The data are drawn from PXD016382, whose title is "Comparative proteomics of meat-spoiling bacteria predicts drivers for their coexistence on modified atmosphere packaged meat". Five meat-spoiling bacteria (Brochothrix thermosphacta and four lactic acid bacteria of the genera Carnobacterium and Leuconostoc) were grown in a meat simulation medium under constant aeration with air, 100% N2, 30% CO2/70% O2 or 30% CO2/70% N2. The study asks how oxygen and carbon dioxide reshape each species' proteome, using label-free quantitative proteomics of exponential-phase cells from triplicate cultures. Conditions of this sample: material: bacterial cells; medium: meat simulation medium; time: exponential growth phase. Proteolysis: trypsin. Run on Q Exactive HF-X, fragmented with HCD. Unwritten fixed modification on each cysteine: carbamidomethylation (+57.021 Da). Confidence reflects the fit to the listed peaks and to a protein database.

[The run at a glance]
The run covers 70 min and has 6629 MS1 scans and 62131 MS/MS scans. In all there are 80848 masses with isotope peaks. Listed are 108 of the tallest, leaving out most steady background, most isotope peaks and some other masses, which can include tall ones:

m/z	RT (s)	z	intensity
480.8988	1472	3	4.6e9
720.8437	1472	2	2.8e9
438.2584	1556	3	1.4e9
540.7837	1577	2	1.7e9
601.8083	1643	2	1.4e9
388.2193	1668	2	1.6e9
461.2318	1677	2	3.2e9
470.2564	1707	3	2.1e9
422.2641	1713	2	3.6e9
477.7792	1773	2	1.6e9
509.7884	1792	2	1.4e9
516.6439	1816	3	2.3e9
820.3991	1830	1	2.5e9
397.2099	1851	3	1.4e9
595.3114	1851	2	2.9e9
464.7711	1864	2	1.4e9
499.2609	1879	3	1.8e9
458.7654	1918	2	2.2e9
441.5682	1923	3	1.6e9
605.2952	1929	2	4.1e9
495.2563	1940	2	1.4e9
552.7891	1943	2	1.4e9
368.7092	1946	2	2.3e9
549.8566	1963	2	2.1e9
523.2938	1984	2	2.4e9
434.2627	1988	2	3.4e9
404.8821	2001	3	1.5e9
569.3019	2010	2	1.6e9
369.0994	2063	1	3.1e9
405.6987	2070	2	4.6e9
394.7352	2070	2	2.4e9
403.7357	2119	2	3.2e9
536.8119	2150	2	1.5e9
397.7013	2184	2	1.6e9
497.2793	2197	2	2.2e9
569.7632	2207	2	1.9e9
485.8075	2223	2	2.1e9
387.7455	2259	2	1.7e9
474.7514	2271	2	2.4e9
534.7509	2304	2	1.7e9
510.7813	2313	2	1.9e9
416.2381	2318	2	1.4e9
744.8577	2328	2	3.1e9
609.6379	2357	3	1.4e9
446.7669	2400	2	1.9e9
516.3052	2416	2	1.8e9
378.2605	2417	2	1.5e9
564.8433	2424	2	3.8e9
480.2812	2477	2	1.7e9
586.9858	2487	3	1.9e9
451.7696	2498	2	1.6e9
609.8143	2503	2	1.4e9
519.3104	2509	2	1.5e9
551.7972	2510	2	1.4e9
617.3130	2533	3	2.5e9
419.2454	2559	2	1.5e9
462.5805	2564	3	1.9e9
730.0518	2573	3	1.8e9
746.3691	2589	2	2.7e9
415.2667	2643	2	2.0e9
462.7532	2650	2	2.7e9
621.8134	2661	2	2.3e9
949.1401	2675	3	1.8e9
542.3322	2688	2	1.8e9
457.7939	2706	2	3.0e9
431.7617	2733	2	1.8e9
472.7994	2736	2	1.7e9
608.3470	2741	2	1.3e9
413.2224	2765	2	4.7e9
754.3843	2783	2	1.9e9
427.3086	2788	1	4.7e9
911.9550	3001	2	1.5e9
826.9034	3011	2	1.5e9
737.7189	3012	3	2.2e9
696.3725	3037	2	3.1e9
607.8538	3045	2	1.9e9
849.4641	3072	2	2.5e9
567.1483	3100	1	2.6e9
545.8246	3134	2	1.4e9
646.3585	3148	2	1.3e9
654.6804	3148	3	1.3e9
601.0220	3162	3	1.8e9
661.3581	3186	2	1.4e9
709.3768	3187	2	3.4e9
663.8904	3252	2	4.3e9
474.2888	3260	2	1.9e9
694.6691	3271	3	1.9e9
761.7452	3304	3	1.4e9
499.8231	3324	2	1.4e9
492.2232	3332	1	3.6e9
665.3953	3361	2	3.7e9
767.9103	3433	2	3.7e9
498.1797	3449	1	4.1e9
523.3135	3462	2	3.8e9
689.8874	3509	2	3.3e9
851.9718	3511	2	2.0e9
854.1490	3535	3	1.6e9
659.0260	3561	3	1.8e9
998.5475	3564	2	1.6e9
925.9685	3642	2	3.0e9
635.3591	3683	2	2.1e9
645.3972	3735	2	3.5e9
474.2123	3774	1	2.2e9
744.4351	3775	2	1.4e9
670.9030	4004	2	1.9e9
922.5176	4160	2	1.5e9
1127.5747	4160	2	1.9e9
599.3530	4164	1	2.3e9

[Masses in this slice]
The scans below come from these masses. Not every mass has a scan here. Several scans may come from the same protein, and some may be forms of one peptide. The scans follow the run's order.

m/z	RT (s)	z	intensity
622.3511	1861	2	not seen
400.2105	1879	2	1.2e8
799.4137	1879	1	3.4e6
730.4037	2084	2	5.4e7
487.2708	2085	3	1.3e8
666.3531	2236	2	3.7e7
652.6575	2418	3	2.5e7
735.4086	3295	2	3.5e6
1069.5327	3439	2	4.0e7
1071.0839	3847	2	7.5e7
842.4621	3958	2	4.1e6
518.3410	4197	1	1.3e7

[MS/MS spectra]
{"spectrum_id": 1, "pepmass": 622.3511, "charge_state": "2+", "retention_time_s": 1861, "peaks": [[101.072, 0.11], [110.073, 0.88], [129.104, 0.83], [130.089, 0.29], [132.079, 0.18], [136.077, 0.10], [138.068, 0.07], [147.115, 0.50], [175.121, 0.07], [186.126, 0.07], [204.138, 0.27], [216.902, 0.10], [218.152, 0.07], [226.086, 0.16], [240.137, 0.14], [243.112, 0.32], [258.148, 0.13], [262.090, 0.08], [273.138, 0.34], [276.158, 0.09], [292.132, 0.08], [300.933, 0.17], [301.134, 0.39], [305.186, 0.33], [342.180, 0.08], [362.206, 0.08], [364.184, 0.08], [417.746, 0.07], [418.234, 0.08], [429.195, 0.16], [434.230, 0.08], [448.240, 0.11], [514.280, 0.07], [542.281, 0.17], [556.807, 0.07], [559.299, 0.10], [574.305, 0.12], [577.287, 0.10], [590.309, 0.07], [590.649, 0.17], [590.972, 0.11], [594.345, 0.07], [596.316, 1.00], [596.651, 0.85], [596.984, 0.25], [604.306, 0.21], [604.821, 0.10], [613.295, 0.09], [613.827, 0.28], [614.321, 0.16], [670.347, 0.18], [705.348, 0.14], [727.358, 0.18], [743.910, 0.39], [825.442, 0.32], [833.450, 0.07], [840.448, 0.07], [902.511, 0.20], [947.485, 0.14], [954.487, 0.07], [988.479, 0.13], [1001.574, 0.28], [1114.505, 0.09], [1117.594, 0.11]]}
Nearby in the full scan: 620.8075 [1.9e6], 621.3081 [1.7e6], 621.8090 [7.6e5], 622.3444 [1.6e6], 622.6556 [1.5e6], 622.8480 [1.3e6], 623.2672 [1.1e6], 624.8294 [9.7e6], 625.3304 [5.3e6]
Assigned peaks:
y1 +K	147.115
y2 +A	218.152
y4 +EA	418.234
y8	902.511
y9 +V	1001.574
b2 +NQ	243.112
b3 +V	342.180
y1-H2O	129.104
y1-NH3	130.089
y10-NH3²⁺	556.807
b2-NH3	226.086
parent-NH3²⁺	613.827
immonium Q	101.072
Rank 1: NQVDQLKEAAK
Assignment confidence: tentative, 60%
Also possible: something else [tentative, 40%]
From: LTA synthase family protein (RAK27_01145, A0AAW9K4K4), if the peptide is right

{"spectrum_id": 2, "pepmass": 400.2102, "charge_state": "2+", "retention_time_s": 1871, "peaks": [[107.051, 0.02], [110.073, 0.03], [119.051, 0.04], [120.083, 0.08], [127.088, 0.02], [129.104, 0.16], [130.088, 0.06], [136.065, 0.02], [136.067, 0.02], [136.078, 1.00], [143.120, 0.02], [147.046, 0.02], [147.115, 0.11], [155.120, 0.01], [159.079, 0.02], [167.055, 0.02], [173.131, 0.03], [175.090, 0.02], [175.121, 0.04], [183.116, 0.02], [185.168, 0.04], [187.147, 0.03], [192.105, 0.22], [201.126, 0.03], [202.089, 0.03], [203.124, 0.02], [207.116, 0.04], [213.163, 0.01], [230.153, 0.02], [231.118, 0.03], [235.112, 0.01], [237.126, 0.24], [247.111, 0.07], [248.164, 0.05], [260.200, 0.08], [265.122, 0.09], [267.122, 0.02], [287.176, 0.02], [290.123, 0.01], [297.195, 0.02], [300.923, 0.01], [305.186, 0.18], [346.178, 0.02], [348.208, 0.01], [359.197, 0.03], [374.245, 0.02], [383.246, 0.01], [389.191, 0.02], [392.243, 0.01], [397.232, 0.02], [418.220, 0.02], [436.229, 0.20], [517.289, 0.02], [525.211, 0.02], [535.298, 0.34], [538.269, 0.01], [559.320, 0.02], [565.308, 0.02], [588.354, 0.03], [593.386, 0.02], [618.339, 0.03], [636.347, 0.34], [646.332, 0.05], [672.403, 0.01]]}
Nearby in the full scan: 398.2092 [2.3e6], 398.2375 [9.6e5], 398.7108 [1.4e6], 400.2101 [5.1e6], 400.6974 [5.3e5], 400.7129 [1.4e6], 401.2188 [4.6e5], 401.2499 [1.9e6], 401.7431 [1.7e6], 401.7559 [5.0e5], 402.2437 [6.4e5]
Assigned peaks:
y1 +K	147.115
y2 +T	248.164
y3 +G	305.186
y4 +M	436.229
y5 +V	535.298
y6 +T	636.347
b2 +YT	265.122
y1-H2O	129.104
y1-NH3	130.088
y2-H2O	230.153
y3-H2O	287.176
y4-H2O	418.220
y5-H2O	517.289
y6-H2O	618.339
b2-H2O	247.111
b3-H2O	346.178
a2	237.126
int. GT	159.079
int. TV-CO	173.131
int. TV-H2O	183.116
int. TV	201.126
int. VM-CO	203.124
int. VM	231.118
int. MGT	290.123
int. TVMG	389.191
immonium Y	136.078
Rank 1: YTVMGTK
Assignment confidence: confident, 99%
From: LTA synthase family protein (RAK27_01145, A0AAW9K4K4)

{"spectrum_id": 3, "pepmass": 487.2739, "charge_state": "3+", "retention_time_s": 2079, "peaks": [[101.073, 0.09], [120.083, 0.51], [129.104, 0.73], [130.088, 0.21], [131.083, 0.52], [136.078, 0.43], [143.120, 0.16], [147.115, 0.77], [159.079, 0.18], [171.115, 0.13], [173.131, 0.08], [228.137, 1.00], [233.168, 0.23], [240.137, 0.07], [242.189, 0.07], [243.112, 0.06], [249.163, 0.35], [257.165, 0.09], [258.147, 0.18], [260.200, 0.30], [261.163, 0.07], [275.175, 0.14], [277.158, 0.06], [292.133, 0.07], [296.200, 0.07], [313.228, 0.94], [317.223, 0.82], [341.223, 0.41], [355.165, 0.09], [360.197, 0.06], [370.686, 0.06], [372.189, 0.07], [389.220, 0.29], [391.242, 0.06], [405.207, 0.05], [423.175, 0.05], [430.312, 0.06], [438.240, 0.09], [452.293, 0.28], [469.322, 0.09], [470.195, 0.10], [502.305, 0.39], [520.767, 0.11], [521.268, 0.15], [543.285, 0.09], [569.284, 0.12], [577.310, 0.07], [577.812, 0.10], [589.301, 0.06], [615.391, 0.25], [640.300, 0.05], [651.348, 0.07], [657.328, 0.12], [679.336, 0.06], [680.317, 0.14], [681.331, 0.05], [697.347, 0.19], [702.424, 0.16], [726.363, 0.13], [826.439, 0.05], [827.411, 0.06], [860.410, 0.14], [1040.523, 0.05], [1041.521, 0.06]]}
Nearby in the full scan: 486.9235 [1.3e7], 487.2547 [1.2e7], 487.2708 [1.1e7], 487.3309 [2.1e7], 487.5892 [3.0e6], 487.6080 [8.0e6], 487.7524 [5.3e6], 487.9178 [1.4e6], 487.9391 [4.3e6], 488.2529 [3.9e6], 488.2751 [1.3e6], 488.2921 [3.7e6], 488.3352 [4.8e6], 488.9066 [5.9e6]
Assigned peaks:
y1 +K	147.115
y2 +Q	275.175
y3 +N	389.220
y4 +I	502.305
y5 +L	615.391
y6 +S	702.424
b2 +KL	242.189
b5 +GDE	543.285
b6 +N	657.328
y1-H2O	129.104
y1-NH3	130.088
y2-H2O	257.165
y2-NH3	258.147
y3-NH3	372.189
b6-NH3	640.300
b7-H2O²⁺	370.686
int. LIN	341.223
immonium Q	101.073
Rank 1: KLGDENTSLINQK
Assignment confidence: fairly confident, 90%
From: LTA synthase family protein (RAK27_01145, A0AAW9K4K4)

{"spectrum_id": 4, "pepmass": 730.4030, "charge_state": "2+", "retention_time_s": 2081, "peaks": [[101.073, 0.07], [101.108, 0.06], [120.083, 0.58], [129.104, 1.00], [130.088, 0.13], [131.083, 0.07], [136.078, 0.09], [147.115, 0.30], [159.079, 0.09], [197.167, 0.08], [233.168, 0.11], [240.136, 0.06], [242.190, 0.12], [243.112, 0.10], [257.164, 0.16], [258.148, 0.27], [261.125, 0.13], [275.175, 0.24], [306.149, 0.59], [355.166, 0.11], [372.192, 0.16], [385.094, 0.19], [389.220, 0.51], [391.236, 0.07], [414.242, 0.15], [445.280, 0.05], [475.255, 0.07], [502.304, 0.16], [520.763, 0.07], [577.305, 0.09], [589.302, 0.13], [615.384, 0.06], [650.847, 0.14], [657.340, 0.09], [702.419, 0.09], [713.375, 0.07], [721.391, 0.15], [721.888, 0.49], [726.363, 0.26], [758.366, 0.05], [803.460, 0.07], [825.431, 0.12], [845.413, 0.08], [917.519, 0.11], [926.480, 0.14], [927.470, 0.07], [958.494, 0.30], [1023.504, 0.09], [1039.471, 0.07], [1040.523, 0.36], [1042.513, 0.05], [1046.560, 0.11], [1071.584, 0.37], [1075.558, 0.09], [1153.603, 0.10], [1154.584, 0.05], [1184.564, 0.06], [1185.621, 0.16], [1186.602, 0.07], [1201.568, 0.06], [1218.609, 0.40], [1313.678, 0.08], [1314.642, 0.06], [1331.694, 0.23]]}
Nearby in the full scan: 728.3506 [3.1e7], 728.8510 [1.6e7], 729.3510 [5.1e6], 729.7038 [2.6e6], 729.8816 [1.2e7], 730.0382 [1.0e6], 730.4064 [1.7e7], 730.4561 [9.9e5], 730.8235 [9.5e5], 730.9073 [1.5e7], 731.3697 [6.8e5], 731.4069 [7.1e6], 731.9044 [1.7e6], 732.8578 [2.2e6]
Same neutral mass as scan 3, at another charge and at about the same time. Shared peaks include that scan's b2, y1, y2, y3, y4, y5 and y6.
Assigned peaks:
y1 +K	147.115
y2 +Q	275.175
y3 +N	389.220
y4 +I	502.304
y5 +L	615.384
y6 +S	702.419
y7 +T	803.460
y8 +N	917.519
y9 +E	1046.560
y11 +GD	1218.609
y12 +L	1331.694
b2 +KL	242.190
b4 +GD	414.242
b7 +ENT	758.366
b8 +S	845.413
b9 +L	958.494
b10 +I	1071.584
b11 +N	1185.621
b12 +Q	1313.678
b12²⁺	657.340
y1-H2O	129.104
y1-NH3	130.088
y2-H2O	257.164
y2-NH3	258.148
y3-NH3	372.192
y11-NH3	1201.568
y12-NH3	1314.642
a1	101.108
parent-H2O²⁺	721.391
parent-NH3²⁺	721.888
int. NQ	243.112
immonium Q	101.073
Rank 1: KLGDENTSLINQK
Assignment confidence: confident, 99%
From: LTA synthase family protein (RAK27_01145, A0AAW9K4K4)

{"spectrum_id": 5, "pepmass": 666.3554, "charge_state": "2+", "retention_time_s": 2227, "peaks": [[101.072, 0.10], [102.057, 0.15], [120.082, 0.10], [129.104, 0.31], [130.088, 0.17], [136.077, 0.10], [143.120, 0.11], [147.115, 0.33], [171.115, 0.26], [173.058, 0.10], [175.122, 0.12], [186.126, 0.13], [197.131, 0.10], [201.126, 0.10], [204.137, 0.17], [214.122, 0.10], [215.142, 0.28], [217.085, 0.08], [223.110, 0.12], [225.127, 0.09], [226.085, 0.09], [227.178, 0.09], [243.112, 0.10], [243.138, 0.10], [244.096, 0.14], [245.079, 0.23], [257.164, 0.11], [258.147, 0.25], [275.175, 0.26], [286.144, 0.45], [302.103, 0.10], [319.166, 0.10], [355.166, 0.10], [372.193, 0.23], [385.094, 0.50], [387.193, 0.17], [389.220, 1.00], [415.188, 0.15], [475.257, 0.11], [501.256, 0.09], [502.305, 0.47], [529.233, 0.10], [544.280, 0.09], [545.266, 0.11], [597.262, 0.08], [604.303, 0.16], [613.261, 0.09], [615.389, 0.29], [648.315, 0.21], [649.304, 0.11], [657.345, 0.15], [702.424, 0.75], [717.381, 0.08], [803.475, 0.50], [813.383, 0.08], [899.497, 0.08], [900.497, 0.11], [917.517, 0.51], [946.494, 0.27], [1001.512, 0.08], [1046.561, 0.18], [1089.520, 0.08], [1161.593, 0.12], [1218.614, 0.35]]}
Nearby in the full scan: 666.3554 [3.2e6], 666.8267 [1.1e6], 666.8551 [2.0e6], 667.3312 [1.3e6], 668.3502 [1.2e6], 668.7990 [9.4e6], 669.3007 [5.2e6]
Compared with scan 4, this peptide measures about 128.10 Da lighter. Shared peaks include that scan's y3, y4, y5, y6, y7, y8, y9 and y11. Shifted by that mass: that scan's b4 to 286.144 (b3 here).
Assigned peaks:
y1 +K	147.115
y2 +Q	275.175
y3 +N	389.220
y4 +I	502.305
y5 +L	615.389
y6 +S	702.424
y7 +T	803.475
y8 +N	917.517
y9 +E	1046.561
y10 +D	1161.593
y11 +G	1218.614
b2 +LG	171.115
b3 +D	286.144
b4 +E	415.188
b5 +N	529.233
y1-H2O	129.104
y1-NH3	130.088
y2-H2O	257.164
y3-NH3	372.193
y8-NH3	900.497
b6-NH3	613.261
a2	143.120
a3	258.147
a4	387.193
parent-H2O²⁺	657.345
int. GD	173.058
int. SL	201.126
int. DE-CO	217.085
int. EN-H2O	226.085
int. LI	227.178
int. NQ	243.112
int. EN	244.096
int. DE	245.079
int. GDE	302.103
immonium Q	101.072
immonium E	102.057
Rank 1: LGDENTSLINQK
Assignment confidence: confident, 99%
From: LTA synthase family protein (RAK27_01145, A0AAW9K4K4)

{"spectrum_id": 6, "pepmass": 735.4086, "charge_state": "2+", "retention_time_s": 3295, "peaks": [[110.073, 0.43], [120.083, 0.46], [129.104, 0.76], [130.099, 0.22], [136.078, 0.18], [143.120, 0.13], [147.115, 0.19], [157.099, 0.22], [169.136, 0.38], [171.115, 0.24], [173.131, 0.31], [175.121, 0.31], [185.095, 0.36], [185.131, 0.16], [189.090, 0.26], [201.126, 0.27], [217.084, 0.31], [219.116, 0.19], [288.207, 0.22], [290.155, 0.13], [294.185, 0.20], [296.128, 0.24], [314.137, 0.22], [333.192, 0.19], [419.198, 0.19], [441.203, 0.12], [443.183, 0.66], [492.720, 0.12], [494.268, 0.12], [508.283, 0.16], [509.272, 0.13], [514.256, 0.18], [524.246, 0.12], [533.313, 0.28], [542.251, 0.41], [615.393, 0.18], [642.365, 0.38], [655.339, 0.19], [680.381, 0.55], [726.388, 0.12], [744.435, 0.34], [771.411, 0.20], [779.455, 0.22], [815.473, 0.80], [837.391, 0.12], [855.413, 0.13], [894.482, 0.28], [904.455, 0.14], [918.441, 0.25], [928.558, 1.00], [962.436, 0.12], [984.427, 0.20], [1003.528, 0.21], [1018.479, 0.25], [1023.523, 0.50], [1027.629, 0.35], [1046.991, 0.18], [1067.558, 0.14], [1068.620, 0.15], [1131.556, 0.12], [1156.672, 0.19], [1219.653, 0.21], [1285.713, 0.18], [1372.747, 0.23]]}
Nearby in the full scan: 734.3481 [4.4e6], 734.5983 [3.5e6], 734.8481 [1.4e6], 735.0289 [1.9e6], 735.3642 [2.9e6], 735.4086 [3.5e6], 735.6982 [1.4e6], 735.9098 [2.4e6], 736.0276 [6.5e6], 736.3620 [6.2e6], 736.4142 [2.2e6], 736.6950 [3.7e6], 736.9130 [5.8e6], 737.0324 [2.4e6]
Assigned peaks:
y1 +R	175.121
y2 +L	288.207
y5 +VEV	615.393
y6 +E	744.435
y7 +A	815.473
y8 +L	928.558
y9 +V	1027.629
y10 +E	1156.672
y11 +E	1285.713
y12 +S	1372.747
b2 +PS	185.095
b3 +E	314.137
b4 +E	443.183
b5 +V	542.251
b6 +L	655.339
b8 +AE	855.413
b3-H2O	296.128
b5-H2O	524.246
a2	157.099
a5	514.256
Rank 1: PSEEVLAEVEVLR
Assignment confidence: confident, 99%
From: LTA synthase family protein (RAK27_01145, A0AAW9K4K4)

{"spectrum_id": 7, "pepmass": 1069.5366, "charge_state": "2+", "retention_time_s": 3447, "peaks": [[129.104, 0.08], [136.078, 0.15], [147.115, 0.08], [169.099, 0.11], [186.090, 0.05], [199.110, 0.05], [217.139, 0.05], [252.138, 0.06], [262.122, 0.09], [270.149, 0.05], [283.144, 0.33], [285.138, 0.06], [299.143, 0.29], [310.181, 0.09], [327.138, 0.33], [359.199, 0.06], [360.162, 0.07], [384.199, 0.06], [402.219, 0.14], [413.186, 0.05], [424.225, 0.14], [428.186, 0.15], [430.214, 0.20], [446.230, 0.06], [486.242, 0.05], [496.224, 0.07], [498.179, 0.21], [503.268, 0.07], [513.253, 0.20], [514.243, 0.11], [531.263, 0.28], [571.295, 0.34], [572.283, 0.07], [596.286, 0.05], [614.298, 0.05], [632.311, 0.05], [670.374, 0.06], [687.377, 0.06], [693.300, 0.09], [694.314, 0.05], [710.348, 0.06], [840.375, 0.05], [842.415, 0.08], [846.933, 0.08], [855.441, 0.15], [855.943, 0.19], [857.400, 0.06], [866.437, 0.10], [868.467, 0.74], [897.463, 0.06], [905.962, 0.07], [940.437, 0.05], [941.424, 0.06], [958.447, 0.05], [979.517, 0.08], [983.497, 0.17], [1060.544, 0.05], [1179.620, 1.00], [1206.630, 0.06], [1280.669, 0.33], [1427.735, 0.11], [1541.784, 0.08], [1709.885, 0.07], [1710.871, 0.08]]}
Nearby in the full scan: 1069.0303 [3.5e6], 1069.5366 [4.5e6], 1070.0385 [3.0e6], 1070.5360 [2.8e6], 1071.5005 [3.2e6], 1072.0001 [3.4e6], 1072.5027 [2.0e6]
Assigned peaks:
y1 +K	147.115
y2 +Y	310.181
y3 +N	424.225
y4 +F	571.295
y7 +PTV	868.467
y8 +D	983.497
y10 +PV	1179.620
y11 +T	1280.669
y12 +F	1427.735
y13 +N	1541.784
y15 +PA	1709.885
y15²⁺	855.441
y16²⁺ +T	905.962
b2 +YY	327.138
b3 +T	428.186
b7	857.400
b8 +T	958.447
y1-H2O	129.104
y15-NH3²⁺	846.933
b6-NH3	693.300
b7-NH3	840.375
b8-H2O	940.437
b8-NH3	941.424
a2	299.143
int. PA	169.099
int. AN	186.090
int. TP	199.110
int. TPA-H2O	252.138
int. NF	262.122
int. TPA	270.149
int. PAN	283.144
int. PANF	430.214
int. PANFT	531.263
immonium Y	136.078
y15²⁺ 13C	855.943
Rank 1: YYTPANFTPVDPTVFNYK selected as M+1
Assignment confidence: confident, 99%
From: LTA synthase family protein (RAK27_01145, A0AAW9K4K4)

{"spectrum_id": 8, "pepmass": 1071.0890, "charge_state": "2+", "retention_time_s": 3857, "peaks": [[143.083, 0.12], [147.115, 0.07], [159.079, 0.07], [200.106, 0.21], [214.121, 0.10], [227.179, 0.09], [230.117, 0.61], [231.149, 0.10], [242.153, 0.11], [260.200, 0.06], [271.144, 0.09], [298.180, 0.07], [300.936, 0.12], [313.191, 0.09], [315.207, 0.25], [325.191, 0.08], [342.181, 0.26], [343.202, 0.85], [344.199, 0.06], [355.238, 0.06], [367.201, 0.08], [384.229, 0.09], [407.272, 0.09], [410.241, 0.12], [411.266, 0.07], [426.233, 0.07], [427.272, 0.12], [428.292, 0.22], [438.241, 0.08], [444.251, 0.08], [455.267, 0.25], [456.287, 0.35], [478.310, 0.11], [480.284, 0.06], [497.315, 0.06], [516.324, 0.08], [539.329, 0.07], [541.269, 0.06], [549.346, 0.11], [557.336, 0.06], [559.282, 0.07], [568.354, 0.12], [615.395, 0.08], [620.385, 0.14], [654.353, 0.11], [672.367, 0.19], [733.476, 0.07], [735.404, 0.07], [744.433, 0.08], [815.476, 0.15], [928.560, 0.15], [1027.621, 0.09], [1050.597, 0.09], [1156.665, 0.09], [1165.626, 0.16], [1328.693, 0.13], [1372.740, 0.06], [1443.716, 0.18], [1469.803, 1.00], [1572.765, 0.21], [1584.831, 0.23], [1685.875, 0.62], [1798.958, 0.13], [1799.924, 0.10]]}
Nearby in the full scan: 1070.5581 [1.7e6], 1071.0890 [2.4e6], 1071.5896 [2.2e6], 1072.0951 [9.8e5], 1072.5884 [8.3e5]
Compared with scan 6, the neutral mass is about 671.36 Da heavier. Recurring here: that scan's y5, y6, y7, y8, y9, y10 and y12.
Assigned peaks:
y4	516.324
y5 +V	615.395
y6 +E	744.433
y7 +A	815.476
y8 +L	928.560
y9 +V	1027.621
y10 +E	1156.665
y12 +SE	1372.740
y13 +P	1469.803
y13²⁺	735.404
y14 +D	1584.831
y15 +T	1685.875
y16 +I	1798.958
b2 +TG	159.079
b3 +A	230.117
b4 +L	343.202
b5 +I	456.287
b6 +T	557.336
b7 +D	672.367
b4-H2O	325.191
b6-H2O	539.329
b7-H2O	654.353
a4	315.207
a5	428.292
int. LI	227.179
int. GAL	242.153
int. GALI	355.238
Rank 1: TGALITDPSEEVLAEVEVLR
Assignment confidence: confident, 99%
From: LTA synthase family protein (RAK27_01145, A0AAW9K4K4)
Likely also present: AAAQLLEDYDTTDIAAAFLK [z=2] - b2 143.083, y1 147.115, b3 214.121, y2 260.200, b4 342.181, y3 407.272, b5 455.267, y4 478.310, y5 549.346, b6 568.354, y6 620.385, y10 1050.597, y11 1165.626, y12 1328.693, y13 1443.716, y14 1572.765

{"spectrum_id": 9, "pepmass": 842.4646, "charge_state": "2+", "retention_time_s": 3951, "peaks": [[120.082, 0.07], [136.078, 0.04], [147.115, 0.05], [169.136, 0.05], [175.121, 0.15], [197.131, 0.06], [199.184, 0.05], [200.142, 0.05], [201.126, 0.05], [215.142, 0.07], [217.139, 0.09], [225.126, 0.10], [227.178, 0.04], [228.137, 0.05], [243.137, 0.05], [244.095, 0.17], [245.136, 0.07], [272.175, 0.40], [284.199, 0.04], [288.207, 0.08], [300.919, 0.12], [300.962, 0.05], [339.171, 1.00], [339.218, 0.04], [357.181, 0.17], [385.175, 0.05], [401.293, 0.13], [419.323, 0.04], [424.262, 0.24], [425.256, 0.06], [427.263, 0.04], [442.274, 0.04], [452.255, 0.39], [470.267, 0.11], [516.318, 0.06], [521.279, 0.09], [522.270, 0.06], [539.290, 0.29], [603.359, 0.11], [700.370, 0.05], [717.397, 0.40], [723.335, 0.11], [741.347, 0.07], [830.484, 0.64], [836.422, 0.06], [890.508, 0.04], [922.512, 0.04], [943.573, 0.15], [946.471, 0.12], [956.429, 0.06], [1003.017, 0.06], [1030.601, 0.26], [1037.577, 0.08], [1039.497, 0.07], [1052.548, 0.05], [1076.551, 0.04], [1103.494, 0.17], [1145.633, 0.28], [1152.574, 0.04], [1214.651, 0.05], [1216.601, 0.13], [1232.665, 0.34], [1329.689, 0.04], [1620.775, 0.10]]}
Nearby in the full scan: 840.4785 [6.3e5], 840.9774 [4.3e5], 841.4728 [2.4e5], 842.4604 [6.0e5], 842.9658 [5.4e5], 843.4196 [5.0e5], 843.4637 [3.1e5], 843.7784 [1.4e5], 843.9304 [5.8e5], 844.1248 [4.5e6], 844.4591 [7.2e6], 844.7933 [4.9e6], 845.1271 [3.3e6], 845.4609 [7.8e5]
Assigned peaks:
y1 +R	175.121
y2 +L	288.207
y3 +L	401.293
y4 +D	516.318
y5 +S	603.359
y6 +N	717.397
y7 +I	830.484
y8 +I	943.573
y9 +S	1030.601
y10 +D	1145.633
y11 +S	1232.665
b2 +(-17.03)-QL	225.126
b3 +N	339.171
b4 +L	452.255
b5 +S	539.290
b7 +DS	741.347
y6-NH3	700.370
y11-H2O	1214.651
b5-H2O	521.279
b7-H2O	723.335
b8-H2O	836.422
a2	197.131
a4	424.262
int. II-CO	199.184
int. LN-CO	200.142
int. LS	201.126
int. II	227.178
int. LN	228.137
Rank 1: (-17.03)-QLNLSDSIINSDLLR
Assignment confidence: confident, 99%
From: LTA synthase family protein (RAK27_01145, A0AAW9K4K4)

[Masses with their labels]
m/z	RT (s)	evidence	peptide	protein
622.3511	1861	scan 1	NQVDQLKEAAK (uncertain)	LTA synthase family protein (A0AAW9K4K4), if the peptide is right
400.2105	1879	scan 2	YTVMGTK	LTA synthase family protein (A0AAW9K4K4)
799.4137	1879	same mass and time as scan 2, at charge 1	YTVMGTK	LTA synthase family protein (A0AAW9K4K4)
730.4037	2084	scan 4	KLGDENTSLINQK	LTA synthase family protein (A0AAW9K4K4)
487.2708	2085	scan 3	KLGDENTSLINQK	LTA synthase family protein (A0AAW9K4K4)
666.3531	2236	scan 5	LGDENTSLINQK	LTA synthase family protein (A0AAW9K4K4)
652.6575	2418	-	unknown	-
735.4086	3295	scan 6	PSEEVLAEVEVLR	LTA synthase family protein (A0AAW9K4K4)
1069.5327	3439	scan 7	YYTPANFTPVDPTVFNYK selected as M+1	LTA synthase family protein (A0AAW9K4K4)
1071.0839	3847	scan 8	TGALITDPSEEVLAEVEVLR	LTA synthase family protein (A0AAW9K4K4)
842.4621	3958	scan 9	(-17.03)-QLNLSDSIINSDLLR	LTA synthase family protein (A0AAW9K4K4)
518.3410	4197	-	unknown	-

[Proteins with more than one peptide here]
- Scans 2, 3, 4, 5, 6, 7, 8 and 9: 7 peptides of LTA synthase family protein (RAK27_01145, A0AAW9K4K4). These scans cover residues 590-596, 602-621, 627-659 and 671-683 of its 724 residues. Scan 1 may belong here too.